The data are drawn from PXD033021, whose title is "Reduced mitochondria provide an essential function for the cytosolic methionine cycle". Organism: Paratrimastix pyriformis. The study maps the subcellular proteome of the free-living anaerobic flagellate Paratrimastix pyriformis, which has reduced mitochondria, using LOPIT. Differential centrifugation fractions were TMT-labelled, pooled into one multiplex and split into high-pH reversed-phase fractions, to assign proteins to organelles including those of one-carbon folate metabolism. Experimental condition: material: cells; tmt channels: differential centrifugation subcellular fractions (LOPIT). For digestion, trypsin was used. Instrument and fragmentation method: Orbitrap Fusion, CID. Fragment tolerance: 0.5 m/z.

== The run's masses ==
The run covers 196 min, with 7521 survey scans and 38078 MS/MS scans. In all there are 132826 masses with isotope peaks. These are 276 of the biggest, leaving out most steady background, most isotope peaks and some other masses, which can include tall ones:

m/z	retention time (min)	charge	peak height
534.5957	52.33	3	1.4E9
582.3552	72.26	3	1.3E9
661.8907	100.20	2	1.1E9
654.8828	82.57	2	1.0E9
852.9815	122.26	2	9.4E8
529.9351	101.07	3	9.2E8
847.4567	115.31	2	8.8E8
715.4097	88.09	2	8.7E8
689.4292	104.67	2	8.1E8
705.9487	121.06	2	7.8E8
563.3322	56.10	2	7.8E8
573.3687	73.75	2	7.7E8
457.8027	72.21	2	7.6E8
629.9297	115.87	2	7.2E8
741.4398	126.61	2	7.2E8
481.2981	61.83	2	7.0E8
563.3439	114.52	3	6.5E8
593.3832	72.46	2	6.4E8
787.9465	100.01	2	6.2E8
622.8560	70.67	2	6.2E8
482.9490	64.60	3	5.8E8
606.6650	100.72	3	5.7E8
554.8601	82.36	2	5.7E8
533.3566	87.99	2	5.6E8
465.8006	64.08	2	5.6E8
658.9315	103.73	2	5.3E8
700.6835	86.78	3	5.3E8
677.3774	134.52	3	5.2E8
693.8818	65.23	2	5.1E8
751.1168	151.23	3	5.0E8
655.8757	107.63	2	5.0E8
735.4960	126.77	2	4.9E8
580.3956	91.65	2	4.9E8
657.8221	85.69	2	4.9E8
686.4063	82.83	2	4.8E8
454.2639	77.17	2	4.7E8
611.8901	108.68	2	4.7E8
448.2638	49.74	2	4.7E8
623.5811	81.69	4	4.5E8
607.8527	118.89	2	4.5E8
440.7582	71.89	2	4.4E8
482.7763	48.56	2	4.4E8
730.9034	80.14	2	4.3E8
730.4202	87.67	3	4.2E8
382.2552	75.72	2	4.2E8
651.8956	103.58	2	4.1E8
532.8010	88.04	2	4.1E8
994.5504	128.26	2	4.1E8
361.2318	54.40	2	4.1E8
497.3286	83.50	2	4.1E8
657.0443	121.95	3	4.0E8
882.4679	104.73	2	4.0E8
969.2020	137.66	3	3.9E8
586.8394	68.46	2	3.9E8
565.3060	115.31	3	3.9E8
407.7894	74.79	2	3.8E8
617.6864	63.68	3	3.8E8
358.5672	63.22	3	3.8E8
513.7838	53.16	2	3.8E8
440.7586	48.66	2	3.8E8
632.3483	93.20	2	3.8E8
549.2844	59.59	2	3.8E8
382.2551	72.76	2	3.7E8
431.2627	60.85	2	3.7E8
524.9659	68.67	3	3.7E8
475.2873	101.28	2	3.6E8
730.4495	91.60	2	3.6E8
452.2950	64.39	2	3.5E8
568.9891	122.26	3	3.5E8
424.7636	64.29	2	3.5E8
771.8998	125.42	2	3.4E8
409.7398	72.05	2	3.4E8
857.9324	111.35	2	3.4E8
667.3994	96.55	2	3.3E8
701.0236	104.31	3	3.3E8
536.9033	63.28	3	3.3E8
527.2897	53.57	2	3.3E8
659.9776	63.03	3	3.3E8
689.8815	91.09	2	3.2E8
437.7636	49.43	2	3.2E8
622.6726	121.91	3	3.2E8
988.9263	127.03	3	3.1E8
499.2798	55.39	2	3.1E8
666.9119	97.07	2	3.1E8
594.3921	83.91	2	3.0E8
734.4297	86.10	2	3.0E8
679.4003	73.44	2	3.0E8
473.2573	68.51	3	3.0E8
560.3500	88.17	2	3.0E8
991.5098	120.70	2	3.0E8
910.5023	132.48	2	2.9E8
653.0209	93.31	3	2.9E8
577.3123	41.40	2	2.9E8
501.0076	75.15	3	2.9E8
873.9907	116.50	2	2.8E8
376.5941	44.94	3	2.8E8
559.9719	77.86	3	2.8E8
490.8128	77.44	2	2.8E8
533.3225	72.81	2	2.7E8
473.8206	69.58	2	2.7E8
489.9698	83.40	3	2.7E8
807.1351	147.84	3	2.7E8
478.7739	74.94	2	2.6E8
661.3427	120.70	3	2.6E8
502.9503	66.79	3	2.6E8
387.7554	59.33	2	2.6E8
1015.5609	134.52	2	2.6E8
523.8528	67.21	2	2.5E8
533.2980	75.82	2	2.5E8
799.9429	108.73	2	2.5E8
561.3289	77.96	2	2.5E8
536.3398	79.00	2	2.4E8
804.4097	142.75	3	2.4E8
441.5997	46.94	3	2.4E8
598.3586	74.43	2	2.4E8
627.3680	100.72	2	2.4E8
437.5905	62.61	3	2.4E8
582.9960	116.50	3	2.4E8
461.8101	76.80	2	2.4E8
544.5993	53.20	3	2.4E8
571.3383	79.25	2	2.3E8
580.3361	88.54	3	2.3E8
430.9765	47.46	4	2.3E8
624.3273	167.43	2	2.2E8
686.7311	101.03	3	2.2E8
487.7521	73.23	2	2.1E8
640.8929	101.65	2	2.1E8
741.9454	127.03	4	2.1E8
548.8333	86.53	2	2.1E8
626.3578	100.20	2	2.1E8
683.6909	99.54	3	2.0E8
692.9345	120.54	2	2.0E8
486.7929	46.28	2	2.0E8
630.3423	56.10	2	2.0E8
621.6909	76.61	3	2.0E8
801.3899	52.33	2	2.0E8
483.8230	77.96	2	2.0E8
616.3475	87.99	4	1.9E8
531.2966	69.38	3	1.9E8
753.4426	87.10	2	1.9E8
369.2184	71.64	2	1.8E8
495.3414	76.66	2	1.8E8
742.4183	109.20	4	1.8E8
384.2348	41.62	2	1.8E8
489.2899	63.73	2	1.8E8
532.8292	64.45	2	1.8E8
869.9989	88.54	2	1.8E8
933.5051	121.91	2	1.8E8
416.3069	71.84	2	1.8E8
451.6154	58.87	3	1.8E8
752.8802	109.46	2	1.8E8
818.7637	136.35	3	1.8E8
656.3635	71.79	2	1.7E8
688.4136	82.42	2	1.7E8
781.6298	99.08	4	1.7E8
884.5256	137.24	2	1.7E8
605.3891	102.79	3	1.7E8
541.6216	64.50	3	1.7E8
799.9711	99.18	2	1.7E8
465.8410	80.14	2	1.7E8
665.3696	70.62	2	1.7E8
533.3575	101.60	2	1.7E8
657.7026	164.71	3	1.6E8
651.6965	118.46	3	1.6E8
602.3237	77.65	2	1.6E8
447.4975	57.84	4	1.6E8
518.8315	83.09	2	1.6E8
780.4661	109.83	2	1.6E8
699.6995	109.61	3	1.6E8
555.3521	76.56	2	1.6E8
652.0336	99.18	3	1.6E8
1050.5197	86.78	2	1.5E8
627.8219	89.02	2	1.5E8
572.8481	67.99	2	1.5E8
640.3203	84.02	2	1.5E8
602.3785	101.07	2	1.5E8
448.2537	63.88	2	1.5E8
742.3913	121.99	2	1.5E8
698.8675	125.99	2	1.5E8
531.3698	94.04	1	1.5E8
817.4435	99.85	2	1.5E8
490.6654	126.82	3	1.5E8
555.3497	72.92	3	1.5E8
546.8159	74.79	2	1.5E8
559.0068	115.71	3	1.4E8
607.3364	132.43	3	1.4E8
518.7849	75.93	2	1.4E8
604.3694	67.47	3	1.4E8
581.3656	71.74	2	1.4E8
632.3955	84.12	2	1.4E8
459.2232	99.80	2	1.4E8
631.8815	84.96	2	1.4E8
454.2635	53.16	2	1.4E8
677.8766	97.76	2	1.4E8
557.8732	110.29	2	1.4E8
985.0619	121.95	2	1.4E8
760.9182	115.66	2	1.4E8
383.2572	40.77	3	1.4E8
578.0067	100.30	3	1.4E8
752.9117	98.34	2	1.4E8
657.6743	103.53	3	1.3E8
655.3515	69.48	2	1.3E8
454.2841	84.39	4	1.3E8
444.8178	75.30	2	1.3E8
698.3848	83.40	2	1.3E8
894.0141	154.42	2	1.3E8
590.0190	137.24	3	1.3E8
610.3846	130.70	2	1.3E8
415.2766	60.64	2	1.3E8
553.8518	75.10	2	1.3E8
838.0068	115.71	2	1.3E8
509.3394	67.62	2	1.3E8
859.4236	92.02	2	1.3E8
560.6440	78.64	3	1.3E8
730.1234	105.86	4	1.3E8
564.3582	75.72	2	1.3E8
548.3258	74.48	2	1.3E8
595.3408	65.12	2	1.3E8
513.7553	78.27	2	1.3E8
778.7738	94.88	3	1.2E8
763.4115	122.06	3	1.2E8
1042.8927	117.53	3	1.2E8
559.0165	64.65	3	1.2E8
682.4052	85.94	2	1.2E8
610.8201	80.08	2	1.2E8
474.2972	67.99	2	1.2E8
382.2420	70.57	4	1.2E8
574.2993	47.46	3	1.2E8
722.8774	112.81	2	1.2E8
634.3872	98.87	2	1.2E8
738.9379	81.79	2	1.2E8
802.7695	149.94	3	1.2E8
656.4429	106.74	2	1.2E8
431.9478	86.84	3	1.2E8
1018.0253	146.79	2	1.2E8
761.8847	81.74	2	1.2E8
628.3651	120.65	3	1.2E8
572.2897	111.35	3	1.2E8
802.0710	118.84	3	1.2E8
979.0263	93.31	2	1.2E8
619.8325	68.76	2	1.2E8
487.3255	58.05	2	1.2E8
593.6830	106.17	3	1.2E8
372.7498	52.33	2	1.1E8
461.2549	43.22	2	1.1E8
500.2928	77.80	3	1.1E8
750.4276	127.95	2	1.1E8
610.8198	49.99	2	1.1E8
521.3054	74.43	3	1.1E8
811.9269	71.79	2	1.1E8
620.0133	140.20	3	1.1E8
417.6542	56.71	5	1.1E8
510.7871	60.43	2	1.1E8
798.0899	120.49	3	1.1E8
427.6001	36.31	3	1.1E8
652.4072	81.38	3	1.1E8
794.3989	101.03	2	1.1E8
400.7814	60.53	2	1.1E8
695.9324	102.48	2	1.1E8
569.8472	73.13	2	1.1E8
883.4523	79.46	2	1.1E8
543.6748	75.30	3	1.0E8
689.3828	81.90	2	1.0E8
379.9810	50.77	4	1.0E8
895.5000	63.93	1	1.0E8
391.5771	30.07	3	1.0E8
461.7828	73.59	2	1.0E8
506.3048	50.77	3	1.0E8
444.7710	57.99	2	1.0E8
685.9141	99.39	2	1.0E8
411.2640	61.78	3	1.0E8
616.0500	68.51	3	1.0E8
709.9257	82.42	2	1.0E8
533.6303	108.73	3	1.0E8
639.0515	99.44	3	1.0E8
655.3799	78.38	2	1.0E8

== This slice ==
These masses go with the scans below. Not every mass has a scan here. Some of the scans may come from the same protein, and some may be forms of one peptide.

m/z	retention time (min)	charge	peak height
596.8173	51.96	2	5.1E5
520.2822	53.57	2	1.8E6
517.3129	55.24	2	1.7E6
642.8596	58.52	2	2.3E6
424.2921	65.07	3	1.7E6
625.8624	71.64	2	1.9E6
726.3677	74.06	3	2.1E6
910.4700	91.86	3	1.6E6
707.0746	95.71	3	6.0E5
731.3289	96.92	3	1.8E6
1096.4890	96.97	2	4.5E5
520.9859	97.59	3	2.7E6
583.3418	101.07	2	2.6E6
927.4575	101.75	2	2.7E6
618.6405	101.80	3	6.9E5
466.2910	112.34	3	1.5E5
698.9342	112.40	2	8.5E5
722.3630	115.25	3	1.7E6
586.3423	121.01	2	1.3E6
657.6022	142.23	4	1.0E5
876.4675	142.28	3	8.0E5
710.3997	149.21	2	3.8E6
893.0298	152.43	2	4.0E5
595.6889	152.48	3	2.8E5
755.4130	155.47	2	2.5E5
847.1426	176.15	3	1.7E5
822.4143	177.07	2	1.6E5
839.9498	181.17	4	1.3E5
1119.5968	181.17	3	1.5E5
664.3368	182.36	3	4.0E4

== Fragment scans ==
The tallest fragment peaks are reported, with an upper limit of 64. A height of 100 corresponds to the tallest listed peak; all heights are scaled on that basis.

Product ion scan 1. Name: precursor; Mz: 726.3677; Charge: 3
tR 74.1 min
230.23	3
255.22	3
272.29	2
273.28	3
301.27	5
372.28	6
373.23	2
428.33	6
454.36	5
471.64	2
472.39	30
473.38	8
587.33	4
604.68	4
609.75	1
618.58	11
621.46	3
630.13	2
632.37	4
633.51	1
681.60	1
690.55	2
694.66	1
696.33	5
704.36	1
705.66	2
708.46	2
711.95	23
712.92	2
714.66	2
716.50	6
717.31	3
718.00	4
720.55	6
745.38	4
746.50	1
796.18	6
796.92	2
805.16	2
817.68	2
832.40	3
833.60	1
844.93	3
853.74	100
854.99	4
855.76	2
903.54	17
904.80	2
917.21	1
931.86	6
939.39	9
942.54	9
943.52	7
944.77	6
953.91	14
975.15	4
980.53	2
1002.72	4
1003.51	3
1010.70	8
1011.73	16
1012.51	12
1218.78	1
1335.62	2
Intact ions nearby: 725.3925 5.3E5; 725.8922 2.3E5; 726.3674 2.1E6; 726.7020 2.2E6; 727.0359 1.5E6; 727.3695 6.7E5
Assignment: (tmt)-AAPYLSSC(cam)RPEEDVTPR
Probability: 99%
Could also be: -
Peak annotations: 255.22 is y2-NH3 | 272.29 is y2 | 273.28 is a1 | 301.27 is b1 | 372.28 is b2 | 454.36 is y4-H2O | 472.39 is y4 | 473.38 is y4 iso1 | 587.33 is y5 | 618.58 is b9^2 | 632.37 is b4 | 633.51 is b4 iso1 | 716.50 is y6 | 717.31 is y6 iso1 | 745.38 is b5 | 746.50 is b5 iso1 | 796.18 is b12^2 | 832.40 is b6 | 833.60 is b6 iso1 | 853.74 is b13^2 | 939.39 is y16^2 | 942.54 is y8 | 953.91 is b15^2

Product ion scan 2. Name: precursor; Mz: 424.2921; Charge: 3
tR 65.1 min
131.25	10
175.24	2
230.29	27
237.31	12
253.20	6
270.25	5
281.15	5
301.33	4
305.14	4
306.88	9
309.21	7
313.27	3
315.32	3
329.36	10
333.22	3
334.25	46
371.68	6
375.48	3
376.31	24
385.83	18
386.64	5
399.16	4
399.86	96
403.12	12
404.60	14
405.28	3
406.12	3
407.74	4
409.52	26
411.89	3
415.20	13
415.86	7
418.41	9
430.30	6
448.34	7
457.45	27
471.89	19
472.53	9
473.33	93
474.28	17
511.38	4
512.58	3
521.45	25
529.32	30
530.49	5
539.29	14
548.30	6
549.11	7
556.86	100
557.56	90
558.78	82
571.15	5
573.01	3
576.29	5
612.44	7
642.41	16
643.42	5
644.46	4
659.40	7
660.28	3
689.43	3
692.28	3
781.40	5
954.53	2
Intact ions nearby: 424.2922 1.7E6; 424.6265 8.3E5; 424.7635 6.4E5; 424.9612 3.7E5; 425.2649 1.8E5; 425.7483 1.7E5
Assignment: (tmt)-VLSRLPK(tmt)
Probability: 90%
Could also be: -
Peak annotations: 237.31 is y2^2 | 301.33 is a1 | 329.36 is b1 | 334.25 is b4-H2O^2 | 371.68 is y4^2 | 376.31 is y1 | 399.86 is b5^2 | 415.20 is y5^2 | 418.41 is precursor-H2O^3 | 448.34 is b6^2 | 471.89 is y6^2 | 473.33 is y2 | 474.28 is y2 iso1 | 511.38 is b3-H2O | 529.32 is b3 | 530.49 is b3 iso1

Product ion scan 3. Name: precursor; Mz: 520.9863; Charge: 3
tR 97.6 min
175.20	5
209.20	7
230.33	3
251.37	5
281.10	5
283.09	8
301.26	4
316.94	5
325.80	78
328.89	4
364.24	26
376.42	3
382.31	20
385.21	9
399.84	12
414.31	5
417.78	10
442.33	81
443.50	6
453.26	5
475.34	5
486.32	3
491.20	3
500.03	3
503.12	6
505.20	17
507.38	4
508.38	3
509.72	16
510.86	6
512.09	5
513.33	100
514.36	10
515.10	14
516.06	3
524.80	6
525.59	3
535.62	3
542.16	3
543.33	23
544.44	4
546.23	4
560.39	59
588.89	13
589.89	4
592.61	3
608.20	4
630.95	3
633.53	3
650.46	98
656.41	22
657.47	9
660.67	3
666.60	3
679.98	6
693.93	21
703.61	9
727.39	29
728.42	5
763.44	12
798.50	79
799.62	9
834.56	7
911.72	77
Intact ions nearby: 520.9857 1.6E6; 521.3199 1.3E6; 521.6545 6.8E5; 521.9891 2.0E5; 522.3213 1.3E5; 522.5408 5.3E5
Assignment: (tmt)-AIELAAIHAGPLR
Probability: 99%
Could also be: -
Peak annotations: 175.20 is y1 | 301.26 is b1 | 325.80 is y6^2 | 364.24 is b5^2 | 382.31 is y7^2 | 385.21 is y3 | 399.84 is b6^2 | 414.31 is b2 | 417.78 is y8^2 | 442.33 is y4 | 443.50 is y4 iso1 | 453.26 is y9^2 | 509.72 is y10^2 | 513.33 is y5 | 514.36 is y5 iso1 | 515.10 is precursor-H2O^3 | 524.80 is b8^2 | 543.33 is b3 | 544.44 is b3 iso1 | 560.39 is b9^2 | 588.89 is b10^2 | 630.95 is y12^2 | 650.46 is y6 | 656.41 is b4 | 657.47 is b4 iso1 | 693.93 is b12^2 | 727.39 is b5 | 728.42 is b5 iso1 | 763.44 is y7 | 798.50 is b6 | 799.62 is b6 iso1 | 834.56 is y8 | 911.72 is b7

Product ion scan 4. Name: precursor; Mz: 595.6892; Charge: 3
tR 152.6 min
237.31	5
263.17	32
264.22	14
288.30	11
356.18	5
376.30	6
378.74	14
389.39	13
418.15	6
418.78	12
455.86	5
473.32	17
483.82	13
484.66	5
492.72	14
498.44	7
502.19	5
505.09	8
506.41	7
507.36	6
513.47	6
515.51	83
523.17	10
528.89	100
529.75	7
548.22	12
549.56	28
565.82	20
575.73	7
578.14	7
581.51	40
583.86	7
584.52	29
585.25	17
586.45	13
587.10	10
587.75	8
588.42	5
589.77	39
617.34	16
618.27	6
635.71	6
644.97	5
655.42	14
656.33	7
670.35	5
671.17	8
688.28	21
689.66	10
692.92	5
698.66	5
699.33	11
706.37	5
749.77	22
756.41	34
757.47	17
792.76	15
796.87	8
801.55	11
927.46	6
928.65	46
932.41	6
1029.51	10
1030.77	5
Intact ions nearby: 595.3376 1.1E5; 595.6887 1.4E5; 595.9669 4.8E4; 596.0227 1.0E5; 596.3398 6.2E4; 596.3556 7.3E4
Assignment: (tmt)-LQLATPMLADLTLR
Probability: 99%
Could also be: -
Peak annotations: 288.30 is y2 | 389.39 is y3 | 483.82 is b7-H2O^2 | 492.72 is b7^2 | 502.19 is y4 | 515.51 is y9^2 | 549.56 is b8^2 | 565.82 is y10^2 | 584.52 is b3 | 585.25 is b9^2 | 589.77 is precursor-H2O^3 | 617.34 is y5 | 618.27 is y5 iso1 | 655.42 is b4 | 656.33 is b4 iso1 | 670.35 is y6-H2O | 688.28 is y6 | 699.33 is b11^2 | 749.77 is b12^2 | 756.41 is b5 | 757.47 is b5 iso1 | 801.55 is y7 | 932.41 is y8 | 1029.51 is y9

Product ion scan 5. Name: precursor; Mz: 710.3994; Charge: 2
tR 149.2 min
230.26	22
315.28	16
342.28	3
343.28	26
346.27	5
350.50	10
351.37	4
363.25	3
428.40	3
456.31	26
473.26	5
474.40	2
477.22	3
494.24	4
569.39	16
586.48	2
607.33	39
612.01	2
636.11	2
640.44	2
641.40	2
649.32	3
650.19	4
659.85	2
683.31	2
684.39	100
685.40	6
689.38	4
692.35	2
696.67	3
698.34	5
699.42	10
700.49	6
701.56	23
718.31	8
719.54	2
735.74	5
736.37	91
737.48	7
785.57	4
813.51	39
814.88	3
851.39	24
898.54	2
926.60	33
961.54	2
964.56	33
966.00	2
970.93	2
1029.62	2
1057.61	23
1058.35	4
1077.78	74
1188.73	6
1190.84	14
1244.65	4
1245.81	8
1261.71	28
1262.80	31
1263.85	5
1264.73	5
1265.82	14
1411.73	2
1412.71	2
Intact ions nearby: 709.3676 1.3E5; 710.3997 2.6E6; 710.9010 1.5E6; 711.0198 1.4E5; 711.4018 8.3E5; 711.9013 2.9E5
Assignment: (tmt)-ILLDELMMGR
Probability: 99%
Could also be: -
Peak annotations: 315.28 is a1 | 343.28 is b1 | 346.27 is y3-NH3 | 363.25 is y3 | 428.40 is a2 | 456.31 is b2 | 477.22 is y4-NH3 | 494.24 is y4 | 569.39 is b3 | 607.33 is y5 | 684.39 is b4 | 685.40 is b4 iso1 | 701.56 is precursor-H2O^2 | 718.31 is y6-H2O | 736.37 is y6 | 737.48 is y6 iso1 | 785.57 is a5 | 813.51 is b5 | 851.39 is y7 | 926.60 is b6 | 964.56 is y8 | 1029.62 is a7 | 1057.61 is b7 | 1077.78 is y9 | 1188.73 is b8 | 1245.81 is b9

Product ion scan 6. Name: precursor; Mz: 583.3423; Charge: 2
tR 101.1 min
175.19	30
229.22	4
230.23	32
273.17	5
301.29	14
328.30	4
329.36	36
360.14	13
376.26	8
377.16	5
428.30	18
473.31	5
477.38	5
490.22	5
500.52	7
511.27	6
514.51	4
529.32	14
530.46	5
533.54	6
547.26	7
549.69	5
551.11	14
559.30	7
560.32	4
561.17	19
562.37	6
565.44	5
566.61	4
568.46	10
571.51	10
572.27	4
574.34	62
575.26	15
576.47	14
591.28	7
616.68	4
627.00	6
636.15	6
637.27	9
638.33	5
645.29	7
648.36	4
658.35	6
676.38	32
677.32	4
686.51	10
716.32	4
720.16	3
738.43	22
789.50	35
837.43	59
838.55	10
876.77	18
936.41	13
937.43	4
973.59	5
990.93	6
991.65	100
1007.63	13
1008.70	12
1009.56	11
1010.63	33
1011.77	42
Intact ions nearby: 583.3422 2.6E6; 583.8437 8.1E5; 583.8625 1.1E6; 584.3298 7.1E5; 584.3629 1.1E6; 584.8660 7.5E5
Assignment: (tmt)-VVTFLSDR
Probability: 99%
Could also be: -
Peak annotations: 175.19 is y1 | 273.17 is y2-NH3 | 301.29 is a1 | 329.36 is b1 | 360.14 is y3-NH3 | 428.30 is b2 | 473.31 is y4-NH3 | 490.22 is y4 | 511.27 is b3-H2O | 529.32 is b3 | 530.46 is b3 iso1 | 574.34 is precursor-H2O^2 | 637.27 is y5 | 638.33 is y5 iso1 | 658.35 is b4-H2O | 676.38 is b4 | 677.32 is b4 iso1 | 738.43 is y6 | 789.50 is b5 | 837.43 is y7 | 838.55 is y7 iso1 | 876.77 is b6 | 973.59 is b7-H2O | 991.65 is b7

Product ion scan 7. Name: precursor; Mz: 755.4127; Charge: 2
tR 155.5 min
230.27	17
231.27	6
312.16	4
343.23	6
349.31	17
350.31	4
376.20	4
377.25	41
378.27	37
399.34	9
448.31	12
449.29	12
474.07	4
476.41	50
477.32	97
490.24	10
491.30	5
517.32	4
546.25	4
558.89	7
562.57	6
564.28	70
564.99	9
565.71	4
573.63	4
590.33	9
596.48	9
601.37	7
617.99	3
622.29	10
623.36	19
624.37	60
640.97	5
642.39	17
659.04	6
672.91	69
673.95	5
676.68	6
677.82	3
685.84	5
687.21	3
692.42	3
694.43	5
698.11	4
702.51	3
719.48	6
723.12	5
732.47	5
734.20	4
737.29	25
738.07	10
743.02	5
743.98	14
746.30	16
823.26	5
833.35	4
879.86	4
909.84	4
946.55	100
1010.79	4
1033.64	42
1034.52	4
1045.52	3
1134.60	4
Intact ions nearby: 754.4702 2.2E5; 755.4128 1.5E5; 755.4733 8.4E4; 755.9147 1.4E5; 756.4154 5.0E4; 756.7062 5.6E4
Assignment: (tmt)-ASNVMTISPLTF
Probability: 65%
Could also be: -
Peak annotations: 477.32 is y4 | 546.25 is y5-H2O | 564.28 is y5 | 601.37 is b4 | 732.47 is b5 | 746.30 is precursor-H2O^2 | 833.35 is b6 | 946.55 is b7 | 1033.64 is b8 | 1034.52 is b8 iso1

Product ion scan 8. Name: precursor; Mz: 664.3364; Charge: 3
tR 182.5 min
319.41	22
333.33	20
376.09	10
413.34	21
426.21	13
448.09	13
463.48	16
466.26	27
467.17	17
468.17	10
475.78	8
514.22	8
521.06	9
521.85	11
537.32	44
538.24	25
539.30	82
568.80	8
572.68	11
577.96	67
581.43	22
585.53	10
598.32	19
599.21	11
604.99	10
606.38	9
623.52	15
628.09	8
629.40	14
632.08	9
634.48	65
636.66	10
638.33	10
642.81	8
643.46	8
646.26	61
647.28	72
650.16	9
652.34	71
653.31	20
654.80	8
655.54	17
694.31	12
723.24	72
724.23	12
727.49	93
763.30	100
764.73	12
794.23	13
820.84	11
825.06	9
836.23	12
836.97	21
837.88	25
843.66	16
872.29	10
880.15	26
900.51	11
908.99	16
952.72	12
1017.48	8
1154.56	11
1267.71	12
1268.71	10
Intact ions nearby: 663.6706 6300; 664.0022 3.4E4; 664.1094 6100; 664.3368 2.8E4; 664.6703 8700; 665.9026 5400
Assignment: (tmt)-EDFGFTDILWAFSGR at M+1
Probability: 90%
Could also be: -
Peak annotations: 466.26 is y4 | 537.32 is y5 | 577.96 is b8^2 | 634.48 is b9^2 | 723.24 is y6 | 724.23 is y6 iso1 | 727.49 is b10^2 | 763.30 is b11^2 | 880.15 is b13^2 | 1154.56 is b8 | 1267.71 is b9 | 1268.71 is b9 iso1

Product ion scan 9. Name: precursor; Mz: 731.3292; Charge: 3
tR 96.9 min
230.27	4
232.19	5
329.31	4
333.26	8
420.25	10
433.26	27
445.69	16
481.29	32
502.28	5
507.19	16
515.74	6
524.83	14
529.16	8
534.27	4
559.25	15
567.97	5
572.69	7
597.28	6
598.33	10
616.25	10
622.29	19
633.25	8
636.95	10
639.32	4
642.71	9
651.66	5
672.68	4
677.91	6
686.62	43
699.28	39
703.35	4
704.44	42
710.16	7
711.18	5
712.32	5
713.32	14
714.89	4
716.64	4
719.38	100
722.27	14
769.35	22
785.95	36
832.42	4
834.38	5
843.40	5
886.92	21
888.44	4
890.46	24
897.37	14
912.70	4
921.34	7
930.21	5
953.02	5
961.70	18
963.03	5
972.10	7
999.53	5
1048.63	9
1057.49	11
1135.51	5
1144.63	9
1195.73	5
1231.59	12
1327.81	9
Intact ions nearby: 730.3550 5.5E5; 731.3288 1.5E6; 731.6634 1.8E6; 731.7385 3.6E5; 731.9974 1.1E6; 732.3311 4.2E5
Assignment: (tmt)-SNAMAWASSC(cam)QFDSSTGR
Probability: 99%
Could also be: -
Peak annotations: 232.19 is y2 | 333.26 is y3 | 420.25 is y4 | 481.29 is b7^2 | 502.28 is b3 | 507.19 is y5 | 524.83 is b8^2 | 529.16 is y9^2 | 559.25 is b9-H2O^2 | 572.69 is y10^2 | 616.25 is y11^2 | 622.29 is y6 | 633.25 is b4 | 639.32 is b10-H2O^2 | 642.71 is y12-H2O^2 | 703.35 is b11-H2O^2 | 704.44 is b5 | 712.32 is b11^2 | 769.35 is y7 | 785.95 is b12^2 | 834.38 is b13-H2O^2 | 843.40 is b13^2 | 886.92 is b14^2 | 890.46 is b6 | 897.37 is y8 | 972.10 is b16-H2O^2 | 1048.63 is b8 | 1057.49 is y9 | 1135.51 is b9 | 1144.63 is y10 | 1231.59 is y11

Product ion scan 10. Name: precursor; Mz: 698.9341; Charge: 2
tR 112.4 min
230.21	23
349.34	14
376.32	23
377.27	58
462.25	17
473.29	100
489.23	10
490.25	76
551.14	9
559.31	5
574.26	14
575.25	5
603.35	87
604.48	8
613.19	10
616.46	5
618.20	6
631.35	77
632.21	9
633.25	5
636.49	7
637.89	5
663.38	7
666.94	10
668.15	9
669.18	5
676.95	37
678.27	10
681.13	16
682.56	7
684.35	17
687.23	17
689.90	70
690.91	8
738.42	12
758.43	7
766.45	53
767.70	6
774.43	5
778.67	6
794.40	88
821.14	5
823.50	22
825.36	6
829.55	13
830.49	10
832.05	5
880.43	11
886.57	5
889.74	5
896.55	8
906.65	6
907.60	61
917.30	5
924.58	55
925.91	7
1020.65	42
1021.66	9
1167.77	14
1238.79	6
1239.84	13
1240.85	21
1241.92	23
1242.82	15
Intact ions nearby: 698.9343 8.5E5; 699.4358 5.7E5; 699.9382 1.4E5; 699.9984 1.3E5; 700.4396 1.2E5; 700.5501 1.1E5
Assignment: (tmt)-FILYGTPK(tmt)
Probability: 99%
Could also be: -
Peak annotations: 349.34 is a1 | 376.32 is y1 | 377.27 is b1 | 462.25 is a2 | 473.29 is y2 | 490.25 is b2 | 574.26 is y3 | 575.25 is y3 iso1 | 603.35 is b3 | 604.48 is b3 iso1 | 631.35 is y4 | 632.21 is y4 iso1 | 689.90 is precursor-H2O^2 | 738.42 is a4 | 766.45 is b4 | 794.40 is y5 | 823.50 is b5 | 896.55 is a6 | 906.65 is b6-H2O | 907.60 is y6 | 924.58 is b6 | 1020.65 is y7

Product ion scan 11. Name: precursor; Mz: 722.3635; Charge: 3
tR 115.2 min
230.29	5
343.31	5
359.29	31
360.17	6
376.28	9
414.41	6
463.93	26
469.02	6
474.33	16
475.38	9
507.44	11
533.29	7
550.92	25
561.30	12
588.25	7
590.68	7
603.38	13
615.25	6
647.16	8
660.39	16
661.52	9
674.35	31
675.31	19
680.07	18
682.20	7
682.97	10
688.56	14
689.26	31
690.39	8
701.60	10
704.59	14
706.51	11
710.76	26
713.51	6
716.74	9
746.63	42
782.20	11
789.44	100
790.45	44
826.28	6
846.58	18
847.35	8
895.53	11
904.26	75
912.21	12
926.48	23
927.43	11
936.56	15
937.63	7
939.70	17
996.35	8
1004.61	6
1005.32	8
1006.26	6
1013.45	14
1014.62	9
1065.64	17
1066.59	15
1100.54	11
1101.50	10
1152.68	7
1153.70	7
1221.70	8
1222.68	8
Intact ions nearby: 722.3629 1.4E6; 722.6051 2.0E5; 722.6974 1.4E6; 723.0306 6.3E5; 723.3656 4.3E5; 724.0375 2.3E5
Assignment: (tmt)-IAFVEFESSHDAEDALR
Probability: 99%
Could also be: -
Peak annotations: 343.31 is b1 | 359.29 is y3 | 360.17 is y3 iso1 | 414.41 is b2 | 463.93 is y8^2 | 474.33 is y4 | 507.44 is y9^2 | 550.92 is y10^2 | 561.30 is b3 | 603.38 is y5 | 615.25 is y11^2 | 660.39 is b4 | 661.52 is b4 iso1 | 674.35 is y6 | 680.07 is b10-H2O^2 or y12-H2O^2 | 689.26 is y12^2 or b10^2 | 716.74 is precursor-H2O^3 | 746.63 is b11^2 | 782.20 is b12^2 | 789.44 is y7 | 790.45 is y7 iso1 | 846.58 is b13^2 | 904.26 is b14^2 | 912.21 is y16^2 | 926.48 is y8 | 927.43 is y8 iso1 | 936.56 is b6 | 937.63 is b6 iso1 | 939.70 is b15^2 | 996.35 is b16^2 | 1013.45 is y9 | 1014.62 is y9 iso1 | 1065.64 is b7 | 1100.54 is y10 | 1152.68 is b8 | 1221.70 is b9-H2O

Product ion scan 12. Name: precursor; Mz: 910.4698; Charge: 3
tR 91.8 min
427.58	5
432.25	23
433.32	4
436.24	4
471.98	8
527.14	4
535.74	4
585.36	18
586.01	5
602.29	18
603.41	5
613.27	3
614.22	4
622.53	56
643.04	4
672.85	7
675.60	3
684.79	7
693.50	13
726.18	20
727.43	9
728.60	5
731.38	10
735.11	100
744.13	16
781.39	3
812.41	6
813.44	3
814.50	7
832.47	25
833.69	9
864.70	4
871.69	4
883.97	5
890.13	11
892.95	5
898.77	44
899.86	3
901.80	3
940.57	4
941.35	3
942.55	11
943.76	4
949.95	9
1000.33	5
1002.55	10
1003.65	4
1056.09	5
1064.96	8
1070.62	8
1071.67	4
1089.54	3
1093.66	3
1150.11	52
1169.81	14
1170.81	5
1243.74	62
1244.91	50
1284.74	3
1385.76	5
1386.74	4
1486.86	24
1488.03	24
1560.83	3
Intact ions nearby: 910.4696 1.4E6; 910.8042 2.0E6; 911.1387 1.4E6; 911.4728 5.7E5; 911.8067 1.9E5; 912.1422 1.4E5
Assignment: (tmt)-QQQLSGAQVDTTPGSGITEGIQER
Probability: 99%
Could also be: -
Peak annotations: 432.25 is y3 | 433.32 is y3 iso1 | 585.36 is y5-NH3 or b9^2 | 602.29 is y5 | 603.41 is y5 iso1 | 622.53 is y12^2 | 672.85 is y13^2 | 693.50 is b11^2 | 727.43 is b4 | 728.60 is b4 iso1 | 731.38 is y6 | 735.11 is b12-H2O^2 | 744.13 is b12^2 | 814.50 is b5 | 832.47 is y7 | 864.70 is b15^2 | 883.97 is b16-H2O^2 | 892.95 is b16^2 | 940.57 is b17-H2O^2 | 942.55 is b7 | 1002.55 is y9 | 1003.65 is y9 iso1 | 1070.62 is b8 | 1089.54 is y10 | 1169.81 is b9 | 1170.81 is b9 iso1 | 1243.74 is y12 | 1244.91 is y12 iso1 | 1284.74 is b10 | 1385.76 is b11 | 1386.74 is b11 iso1 | 1486.86 is b12 | 1488.03 is b12 iso1 | 1560.83 is y15

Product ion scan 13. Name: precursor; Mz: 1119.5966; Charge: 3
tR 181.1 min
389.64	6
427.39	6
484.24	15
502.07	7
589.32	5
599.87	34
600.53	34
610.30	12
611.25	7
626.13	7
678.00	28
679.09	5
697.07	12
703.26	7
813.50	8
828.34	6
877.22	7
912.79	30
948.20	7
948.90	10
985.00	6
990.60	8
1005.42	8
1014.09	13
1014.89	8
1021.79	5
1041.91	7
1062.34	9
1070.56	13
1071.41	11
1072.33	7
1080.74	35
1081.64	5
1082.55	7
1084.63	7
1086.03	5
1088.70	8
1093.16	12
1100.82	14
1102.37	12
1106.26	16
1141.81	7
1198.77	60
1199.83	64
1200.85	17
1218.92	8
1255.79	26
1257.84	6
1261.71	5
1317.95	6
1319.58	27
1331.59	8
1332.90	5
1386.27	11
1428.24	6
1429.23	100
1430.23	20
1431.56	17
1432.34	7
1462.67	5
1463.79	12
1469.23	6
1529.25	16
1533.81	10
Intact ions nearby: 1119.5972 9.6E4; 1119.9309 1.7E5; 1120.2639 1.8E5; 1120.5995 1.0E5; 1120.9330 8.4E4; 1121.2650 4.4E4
Assignment: (ac)-MQSISMQDLAALMAAQQAARPPPALISFK(tmt)
Probability: 90%
Could also be: -
Peak annotations: 484.24 is b4-H2O | 502.07 is b4 | 589.32 is b5 | 599.87 is y9^2 | 610.30 is y3 | 678.00 is y10^2 | 703.26 is b6-NH3 | 877.22 is y14^2 | 912.79 is y15^2 | 948.20 is y16^2 | 990.60 is y26^3 | 1070.56 is y18^2 | 1084.63 is y8-NH3 | 1198.77 is y9 | 1317.95 is b25^2 | 1319.58 is y23^2 | 1331.59 is b12 | 1428.24 is y25^2 | 1462.67 is b13 | 1533.81 is b14

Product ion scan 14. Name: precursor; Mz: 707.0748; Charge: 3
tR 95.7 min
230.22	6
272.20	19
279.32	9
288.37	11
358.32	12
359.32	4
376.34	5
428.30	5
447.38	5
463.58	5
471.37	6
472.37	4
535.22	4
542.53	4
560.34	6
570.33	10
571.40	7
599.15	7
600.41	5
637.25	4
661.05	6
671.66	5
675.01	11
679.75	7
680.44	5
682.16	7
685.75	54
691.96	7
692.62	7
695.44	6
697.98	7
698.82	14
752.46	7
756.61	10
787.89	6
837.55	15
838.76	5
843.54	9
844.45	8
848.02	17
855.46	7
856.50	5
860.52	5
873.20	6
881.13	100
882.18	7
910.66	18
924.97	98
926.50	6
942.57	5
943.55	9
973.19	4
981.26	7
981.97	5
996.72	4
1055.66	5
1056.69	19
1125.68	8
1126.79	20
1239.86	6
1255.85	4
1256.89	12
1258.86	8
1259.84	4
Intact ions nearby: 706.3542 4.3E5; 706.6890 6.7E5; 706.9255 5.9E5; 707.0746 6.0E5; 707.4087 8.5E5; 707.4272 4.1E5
Assignment: (tmt)-AASTPVVLPTALPDREPR
Probability: 90%
Could also be: -
Peak annotations: 272.20 is y2 | 279.32 is y4^2 | 560.34 is b4 | 752.46 is y6-NH3 | 756.61 is b6 | 837.55 is b7-H2O | 855.46 is b7 | 924.97 is b16^2 | 973.19 is b17^2

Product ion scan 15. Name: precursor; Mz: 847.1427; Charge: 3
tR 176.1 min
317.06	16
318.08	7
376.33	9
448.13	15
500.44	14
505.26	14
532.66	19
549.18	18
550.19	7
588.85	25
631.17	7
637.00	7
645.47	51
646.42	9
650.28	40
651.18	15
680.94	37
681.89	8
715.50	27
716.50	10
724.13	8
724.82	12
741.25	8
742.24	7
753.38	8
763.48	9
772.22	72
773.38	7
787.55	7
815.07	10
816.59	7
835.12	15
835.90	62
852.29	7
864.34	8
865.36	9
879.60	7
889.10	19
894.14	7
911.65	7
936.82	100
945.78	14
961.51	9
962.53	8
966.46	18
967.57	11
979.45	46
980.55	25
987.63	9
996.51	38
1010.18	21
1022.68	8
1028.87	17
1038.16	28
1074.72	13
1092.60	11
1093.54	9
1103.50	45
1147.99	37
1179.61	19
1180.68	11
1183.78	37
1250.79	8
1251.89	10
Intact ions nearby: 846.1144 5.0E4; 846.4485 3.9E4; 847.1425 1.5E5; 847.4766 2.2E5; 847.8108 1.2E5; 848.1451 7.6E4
Assignment: (tmt)-AAQPGVVNPILASIDTITTMAAR
Probability: 99%
Could also be: -
Peak annotations: 317.06 is y3 | 448.13 is y4 | 549.18 is y5 | 550.19 is y5 iso1 | 645.47 is b11^2 | 650.28 is y6 | 651.18 is y6 iso1 | 680.94 is b12^2 | 715.50 is b13-H2O^2 | 724.82 is b13^2 | 753.38 is b6 | 772.22 is b14-H2O^2 | 787.55 is y15^2 | 852.29 is b7 | 864.34 is y8 | 889.10 is b16^2 | 894.14 is y17^2 | 945.78 is b17^2 | 966.46 is b8 | 967.57 is b8 iso1 | 979.45 is y9 | 980.55 is y9 iso1 | 996.51 is b18^2 | 1092.60 is y10 | 1093.54 is y10 iso1 | 1147.99 is b21^2 | 1179.61 is y11 | 1180.68 is y11 iso1

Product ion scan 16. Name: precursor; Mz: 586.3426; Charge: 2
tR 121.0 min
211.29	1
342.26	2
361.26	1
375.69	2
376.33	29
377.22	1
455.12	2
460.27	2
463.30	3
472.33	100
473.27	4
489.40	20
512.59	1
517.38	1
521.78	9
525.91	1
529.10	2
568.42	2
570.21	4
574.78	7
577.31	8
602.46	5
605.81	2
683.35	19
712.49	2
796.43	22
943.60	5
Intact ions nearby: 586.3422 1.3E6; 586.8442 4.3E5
Assignment: (ac)-SVPDELLK(tmt)
Probability: 95%
Could also be: -
Peak annotations: 376.33 is y1 | 377.22 is y1 iso1 | 463.30 is y6-H2O^2 | 472.33 is y6^2 | 489.40 is y2 | 521.78 is y7^2 | 570.21 is b5 | 577.31 is precursor-H2O^2 | 602.46 is y3 | 683.35 is b6 | 796.43 is b7 | 943.60 is y6

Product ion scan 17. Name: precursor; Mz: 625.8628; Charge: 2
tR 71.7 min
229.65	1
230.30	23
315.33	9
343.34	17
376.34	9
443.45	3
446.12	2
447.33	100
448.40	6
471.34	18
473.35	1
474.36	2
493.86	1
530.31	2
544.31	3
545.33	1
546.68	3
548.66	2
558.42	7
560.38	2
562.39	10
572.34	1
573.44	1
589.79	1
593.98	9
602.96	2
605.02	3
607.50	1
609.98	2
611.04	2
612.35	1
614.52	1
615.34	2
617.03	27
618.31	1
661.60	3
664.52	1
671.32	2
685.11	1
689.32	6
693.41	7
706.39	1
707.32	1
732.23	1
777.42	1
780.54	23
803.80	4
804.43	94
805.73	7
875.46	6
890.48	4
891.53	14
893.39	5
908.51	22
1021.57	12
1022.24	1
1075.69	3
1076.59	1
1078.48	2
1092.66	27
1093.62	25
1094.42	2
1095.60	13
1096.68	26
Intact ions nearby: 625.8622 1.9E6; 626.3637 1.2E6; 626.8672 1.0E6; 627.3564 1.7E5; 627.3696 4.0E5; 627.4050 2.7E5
Assignment: (tmt)-LQSMDAK(tmt)
Probability: 99%
Could also be: -
Peak annotations: 315.33 is a1 | 343.34 is b1 | 376.34 is y1 | 443.45 is a2 | 447.33 is y2 | 448.40 is y2 iso1 | 471.34 is b2 | 530.31 is a3 | 544.31 is y3-H2O | 558.42 is b3 | 562.39 is y3 | 617.03 is precursor-H2O^2 | 689.32 is b4 | 693.41 is y4 | 780.54 is y5 | 804.43 is b5 | 875.46 is b6 | 890.48 is y6-H2O | 891.53 is y6-NH3 | 908.51 is y6

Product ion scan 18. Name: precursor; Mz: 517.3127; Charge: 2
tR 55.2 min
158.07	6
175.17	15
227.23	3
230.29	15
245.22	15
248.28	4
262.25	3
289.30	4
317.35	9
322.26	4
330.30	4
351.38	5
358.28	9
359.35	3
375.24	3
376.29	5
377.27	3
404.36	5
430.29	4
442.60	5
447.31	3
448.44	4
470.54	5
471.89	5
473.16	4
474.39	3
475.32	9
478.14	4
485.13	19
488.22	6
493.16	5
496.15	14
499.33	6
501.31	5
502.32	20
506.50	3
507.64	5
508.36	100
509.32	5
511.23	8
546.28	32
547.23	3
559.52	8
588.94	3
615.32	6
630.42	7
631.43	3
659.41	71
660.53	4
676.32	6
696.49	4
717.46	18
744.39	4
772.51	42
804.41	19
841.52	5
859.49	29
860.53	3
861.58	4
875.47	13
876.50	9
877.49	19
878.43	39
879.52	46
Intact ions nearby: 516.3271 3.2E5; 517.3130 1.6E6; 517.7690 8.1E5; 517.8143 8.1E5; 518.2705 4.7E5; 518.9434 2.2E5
Assignment: (tmt)-SSAALISR
Probability: 99%
Could also be: -
Peak annotations: 175.17 is y1 | 262.25 is y2 | 289.30 is a1 | 317.35 is b1 | 358.28 is y3-NH3 | 375.24 is y3 | 376.29 is a2 | 404.36 is b2 | 447.31 is a3 | 475.32 is b3 | 508.36 is precursor-H2O^2 | 546.28 is b4 | 547.23 is b4 iso1 | 630.42 is y6 | 659.41 is b5 | 660.53 is b5 iso1 | 717.46 is y7 | 772.51 is b6 | 841.52 is b7-H2O | 859.49 is b7 | 860.53 is b7 iso1

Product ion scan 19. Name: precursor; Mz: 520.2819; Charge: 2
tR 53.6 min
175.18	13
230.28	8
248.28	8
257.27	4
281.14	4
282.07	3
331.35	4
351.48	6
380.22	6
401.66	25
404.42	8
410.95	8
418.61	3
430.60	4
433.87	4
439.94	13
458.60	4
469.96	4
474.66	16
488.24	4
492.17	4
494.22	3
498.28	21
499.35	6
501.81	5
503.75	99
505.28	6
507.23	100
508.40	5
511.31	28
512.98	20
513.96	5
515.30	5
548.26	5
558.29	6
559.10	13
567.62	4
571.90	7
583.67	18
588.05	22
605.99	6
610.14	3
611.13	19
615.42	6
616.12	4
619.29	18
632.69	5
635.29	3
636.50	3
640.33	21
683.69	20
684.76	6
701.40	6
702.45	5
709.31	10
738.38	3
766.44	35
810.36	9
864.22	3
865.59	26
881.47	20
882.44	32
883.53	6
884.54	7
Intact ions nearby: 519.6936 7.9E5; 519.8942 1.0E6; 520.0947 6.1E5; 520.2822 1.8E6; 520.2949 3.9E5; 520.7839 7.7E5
Assignment: (tmt)-TGC(cam)AFVR
Probability: 45%
Could also be: -
Peak annotations: 175.18 is y1 | 257.27 is y2-NH3 | 331.35 is b1 | 404.42 is y3-NH3 | 511.31 is precursor-H2O^2 | 548.26 is b3 | 619.29 is b4 | 635.29 is y5-NH3 | 709.31 is y6 | 766.44 is b5 | 865.59 is b6

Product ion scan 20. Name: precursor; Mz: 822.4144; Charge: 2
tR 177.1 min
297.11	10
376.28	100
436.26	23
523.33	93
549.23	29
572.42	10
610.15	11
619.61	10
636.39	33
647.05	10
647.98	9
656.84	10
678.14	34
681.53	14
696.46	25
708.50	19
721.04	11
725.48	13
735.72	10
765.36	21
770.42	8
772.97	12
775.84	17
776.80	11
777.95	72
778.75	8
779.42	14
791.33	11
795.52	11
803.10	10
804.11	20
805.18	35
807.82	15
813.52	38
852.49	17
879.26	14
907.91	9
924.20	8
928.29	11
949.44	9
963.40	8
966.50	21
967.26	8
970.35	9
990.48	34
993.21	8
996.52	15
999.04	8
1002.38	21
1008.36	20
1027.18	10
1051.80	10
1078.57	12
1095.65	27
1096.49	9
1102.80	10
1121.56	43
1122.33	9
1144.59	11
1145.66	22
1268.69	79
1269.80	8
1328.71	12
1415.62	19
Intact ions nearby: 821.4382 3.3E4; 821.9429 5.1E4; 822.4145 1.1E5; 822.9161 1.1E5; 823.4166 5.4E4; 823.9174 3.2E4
Assignment: (ac)-MDFLENSELFK(tmt)
Probability: 99%
Could also be: -
Peak annotations: 376.28 is y1 | 436.26 is b3 | 523.33 is y2 | 549.23 is b4 | 636.39 is y3 | 678.14 is b5 or y9^2 | 765.36 is y4 | 813.52 is precursor-H2O^2 | 852.49 is y5 | 879.26 is b7 | 966.50 is y6 | 990.48 is b8-H2O | 1008.36 is b8 | 1078.57 is y7-NH3 | 1095.65 is y7 | 1096.49 is y7 iso1 | 1121.56 is b9 | 1268.69 is b10 | 1269.80 is b10 iso1

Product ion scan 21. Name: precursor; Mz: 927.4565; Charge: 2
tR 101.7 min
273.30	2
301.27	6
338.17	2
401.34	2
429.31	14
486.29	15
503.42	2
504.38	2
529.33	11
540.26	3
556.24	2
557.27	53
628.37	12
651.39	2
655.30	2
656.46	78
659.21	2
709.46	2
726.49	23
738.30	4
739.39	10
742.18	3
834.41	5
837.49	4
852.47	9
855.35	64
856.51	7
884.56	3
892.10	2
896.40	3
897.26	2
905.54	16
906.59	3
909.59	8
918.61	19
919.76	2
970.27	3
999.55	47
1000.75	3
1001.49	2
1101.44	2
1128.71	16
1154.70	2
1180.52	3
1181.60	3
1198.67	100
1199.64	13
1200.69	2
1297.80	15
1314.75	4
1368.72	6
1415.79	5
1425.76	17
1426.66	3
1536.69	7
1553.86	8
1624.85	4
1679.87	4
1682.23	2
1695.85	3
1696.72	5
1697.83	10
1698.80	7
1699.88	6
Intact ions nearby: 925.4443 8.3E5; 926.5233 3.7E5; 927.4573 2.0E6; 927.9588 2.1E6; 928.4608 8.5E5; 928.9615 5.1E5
Assignment: (tmt)-AQGAVPMDEWTTYR
Probability: 99%
Could also be: -
Peak annotations: 273.30 is a1 | 301.27 is b1 | 338.17 is y2 | 401.34 is a2 | 429.31 is b2 | 486.29 is b3 | 529.33 is a4 | 557.27 is b4 | 628.37 is a5 | 656.46 is b5 | 709.46 is y5-NH3 | 726.49 is y5 | 837.49 is y6-H2O | 855.35 is y6 | 884.56 is b7 | 918.61 is precursor-H2O^2 | 999.55 is b8 | 1000.75 is b8 iso1 | 1101.44 is y8 | 1128.71 is b9 | 1180.52 is y9-H2O | 1198.67 is y9 | 1199.64 is y9 iso1 | 1297.80 is y10 or b10-NH3 | 1314.75 is b10 | 1368.72 is y11 | 1415.79 is b11 | 1425.76 is y12 | 1426.66 is y12 iso1 | 1536.69 is y13-NH3 | 1553.86 is y13 | 1679.87 is b13

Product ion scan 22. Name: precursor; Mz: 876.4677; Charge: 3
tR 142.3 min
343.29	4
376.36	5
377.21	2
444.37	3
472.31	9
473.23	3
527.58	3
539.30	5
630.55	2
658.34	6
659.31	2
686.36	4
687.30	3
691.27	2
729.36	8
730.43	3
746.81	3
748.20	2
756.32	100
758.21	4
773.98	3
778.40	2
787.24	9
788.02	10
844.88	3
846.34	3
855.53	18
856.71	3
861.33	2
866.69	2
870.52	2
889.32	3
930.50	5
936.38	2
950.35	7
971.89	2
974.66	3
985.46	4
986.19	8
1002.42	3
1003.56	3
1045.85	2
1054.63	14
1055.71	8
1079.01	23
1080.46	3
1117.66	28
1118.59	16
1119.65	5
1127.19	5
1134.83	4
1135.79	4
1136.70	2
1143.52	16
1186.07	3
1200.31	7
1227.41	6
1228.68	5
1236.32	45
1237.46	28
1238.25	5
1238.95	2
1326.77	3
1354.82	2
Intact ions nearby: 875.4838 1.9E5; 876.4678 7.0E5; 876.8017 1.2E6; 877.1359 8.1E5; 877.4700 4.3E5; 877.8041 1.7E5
Assignment: (tmt)-LEWAC(cam)LDWNRPSIAFYK(tmt)
Probability: 99%
Could also be: -
Peak annotations: 343.29 is b1 | 376.36 is y1 | 444.37 is a2 | 472.31 is b2 | 473.23 is b2 iso1 | 539.30 is y2 | 658.34 is b3 | 659.31 is b3 iso1 | 686.36 is y3 | 729.36 is b4 | 730.43 is b4 iso1 | 756.32 is y10^2 | 787.24 is b10^2 | 1054.63 is y7 | 1055.71 is y7 iso1 | 1079.01 is y15^2 | 1117.66 is b7 or b16-H2O^2 | 1143.52 is y16^2

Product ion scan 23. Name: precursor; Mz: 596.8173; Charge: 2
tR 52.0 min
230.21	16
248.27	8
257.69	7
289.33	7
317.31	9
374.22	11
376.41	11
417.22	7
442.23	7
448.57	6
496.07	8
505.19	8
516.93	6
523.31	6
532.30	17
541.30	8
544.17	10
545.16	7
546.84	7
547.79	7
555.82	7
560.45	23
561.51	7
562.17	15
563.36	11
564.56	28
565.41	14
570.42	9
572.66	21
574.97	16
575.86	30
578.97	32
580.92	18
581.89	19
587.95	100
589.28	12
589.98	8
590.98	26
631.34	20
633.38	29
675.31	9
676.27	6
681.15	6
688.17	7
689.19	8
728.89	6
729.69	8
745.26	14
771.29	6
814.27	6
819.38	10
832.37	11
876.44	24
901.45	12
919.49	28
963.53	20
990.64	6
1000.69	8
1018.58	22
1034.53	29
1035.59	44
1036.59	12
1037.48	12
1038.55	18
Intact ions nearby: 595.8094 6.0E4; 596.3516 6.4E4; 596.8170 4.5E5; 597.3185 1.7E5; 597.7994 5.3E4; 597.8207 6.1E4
Assignment: (tmt)-SGWAGGSSVR
Probability: 99%
Could also be: -
Peak annotations: 289.33 is a1 | 317.31 is b1 or y7^2 | 374.22 is b2 | 505.19 is y5 | 532.30 is a3 | 560.45 is b3 | 561.51 is b3 iso1 | 562.17 is y6 | 587.95 is precursor-H2O^2 | 631.34 is b4 | 633.38 is y7 | 745.26 is b6 | 819.38 is y8 | 832.37 is b7 | 876.44 is y9 | 901.45 is b8-H2O | 919.49 is b8 | 1018.58 is b9

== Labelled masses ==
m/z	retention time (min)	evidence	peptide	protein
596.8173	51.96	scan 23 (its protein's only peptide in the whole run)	(tmt)-SGWAGGSSVR	PIK helical domain-containing protein (A0ABQ8UNY0) (rests on one peptide)
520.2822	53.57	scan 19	(tmt)-TGC(cam)AFVR (only a guess)	Peroxisomal assembly protein PEX3 (A0ABQ8UHP2), if the peptide is right
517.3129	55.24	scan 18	(tmt)-SSAALISR	E3 ubiquitin-protein ligase listerin (A0ABQ8UU07)
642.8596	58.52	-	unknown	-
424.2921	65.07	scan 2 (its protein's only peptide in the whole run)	(tmt)-VLSRLPK(tmt)	Uncharacterized protein (A0ABQ8U9M8) (rests on one peptide)
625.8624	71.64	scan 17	(tmt)-LQSMDAK(tmt)	Adhesin domain-containing protein (A0ABQ8USE1)
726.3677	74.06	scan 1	(tmt)-AAPYLSSC(cam)RPEEDVTPR	F-box domain-containing protein (A0ABQ8URD8)
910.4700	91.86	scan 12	(tmt)-QQQLSGAQVDTTPGSGITEGIQER	Peroxisomal assembly protein PEX3 (A0ABQ8UHP2)
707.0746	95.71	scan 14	(tmt)-AASTPVVLPTALPDREPR	Peroxisomal assembly protein PEX3 (A0ABQ8UHP2)
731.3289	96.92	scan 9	(tmt)-SNAMAWASSC(cam)QFDSSTGR	Peptidase M8 (A0ABQ8UJ98)
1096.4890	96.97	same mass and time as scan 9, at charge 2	(tmt)-SNAMAWASSC(cam)QFDSSTGR	Peptidase M8 (A0ABQ8UJ98)
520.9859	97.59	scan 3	(tmt)-AIELAAIHAGPLR	E3 ubiquitin-protein ligase listerin (A0ABQ8UU07)
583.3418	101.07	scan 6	(tmt)-VVTFLSDR	F-box domain-containing protein (A0ABQ8URD8)
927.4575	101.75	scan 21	(tmt)-AQGAVPMDEWTTYR	L-amino acid N-acyltransferase YncA (A0ABQ8UUH9)
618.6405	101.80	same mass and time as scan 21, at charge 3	(tmt)-AQGAVPMDEWTTYR	L-amino acid N-acyltransferase YncA (A0ABQ8UUH9)
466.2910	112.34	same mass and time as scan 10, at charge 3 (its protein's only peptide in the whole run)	(tmt)-FILYGTPK(tmt)	NUDIX hydrolase (A0ABQ8UQJ5) (rests on one peptide)
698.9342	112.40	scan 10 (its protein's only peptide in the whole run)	(tmt)-FILYGTPK(tmt)	NUDIX hydrolase (A0ABQ8UQJ5) (rests on one peptide)
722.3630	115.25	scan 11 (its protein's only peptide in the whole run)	(tmt)-IAFVEFESSHDAEDALR	Splicing factor (A0ABQ8USE9) (rests on one peptide)
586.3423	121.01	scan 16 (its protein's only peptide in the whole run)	(ac)-SVPDELLK(tmt)	DNA primase (A0ABQ8UPD4) (rests on one peptide)
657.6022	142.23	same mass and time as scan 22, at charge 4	(tmt)-LEWAC(cam)LDWNRPSIAFYK(tmt)	L-amino acid N-acyltransferase YncA (A0ABQ8UUH9)
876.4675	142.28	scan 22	(tmt)-LEWAC(cam)LDWNRPSIAFYK(tmt)	L-amino acid N-acyltransferase YncA (A0ABQ8UUH9)
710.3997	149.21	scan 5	(tmt)-ILLDELMMGR	Peptidase M8 (A0ABQ8UJ98)
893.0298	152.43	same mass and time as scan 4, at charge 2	(tmt)-LQLATPMLADLTLR	F-box domain-containing protein (A0ABQ8URD8)
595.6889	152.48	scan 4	(tmt)-LQLATPMLADLTLR	F-box domain-containing protein (A0ABQ8URD8)
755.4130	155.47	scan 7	(tmt)-ASNVMTISPLTF (uncertain)	Peptidase M8 (A0ABQ8UJ98), if the peptide is right
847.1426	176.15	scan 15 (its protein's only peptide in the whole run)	(tmt)-AAQPGVVNPILASIDTITTMAAR	Mevalonate kinase (A0ABQ8UZZ9) (rests on one peptide)
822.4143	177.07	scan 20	(ac)-MDFLENSELFK(tmt)	Adhesin domain-containing protein (A0ABQ8USE1)
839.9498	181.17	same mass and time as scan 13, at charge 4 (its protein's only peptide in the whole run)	(ac)-MQSISMQDLAALMAAQQAARPPPALISFK(tmt)	Proteasomal ubiquitin receptor ADRM1 (A0ABQ8U638) (rests on one peptide)
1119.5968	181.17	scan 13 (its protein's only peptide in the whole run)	(ac)-MQSISMQDLAALMAAQQAARPPPALISFK(tmt)	Proteasomal ubiquitin receptor ADRM1 (A0ABQ8U638) (rests on one peptide)
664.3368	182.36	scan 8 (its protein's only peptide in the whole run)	(tmt)-EDFGFTDILWAFSGR at M+1	DNA primase (A0ABQ8UPD4) (rests on one peptide)

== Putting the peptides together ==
- Scans 1, 4 and 6: 3 peptides of F-box domain-containing protein (PAPYR_3678, A0ABQ8URD8). These scans cover residues 125-141, 425-432 and 541-554 of its 1064 residues.
- Scans 3 and 18: 2 peptides of E3 ubiquitin-protein ligase listerin (PAPYR_2249, A0ABQ8UU07). These scans cover residues 456-463 and 1050-1062 of its 1740 residues.
- Scans 5 and 9: 2 peptides of Peptidase M8 (PAPYR_7161, A0ABQ8UJ98). These scans cover residues 195-212 and 334-343 of its 1233 residues. Scan 7 may belong here too.
- Scans 8 and 16: 2 peptides of DNA primase (PAPYR_3959, A0ABQ8UPD4). These scans cover residues 2-9 and 140-154 of its 542 residues.
- Scans 12 and 14: 2 peptides of Peroxisomal assembly protein PEX3 (PAPYR_5495, A0ABQ8UHP2). These scans cover residues 140-163 and 257-274 of its 424 residues. Scan 19 may belong here too.
- Scans 17 and 20: 2 peptides of Adhesin domain-containing protein (PAPYR_2021, A0ABQ8USE1). These scans cover residues 1-11 and 445-451 of its 451 residues.
- Scans 21 and 22: 2 peptides of L-amino acid N-acyltransferase YncA (PAPYR_802, A0ABQ8UUH9). These scans cover residues 141-171 of its 192 residues.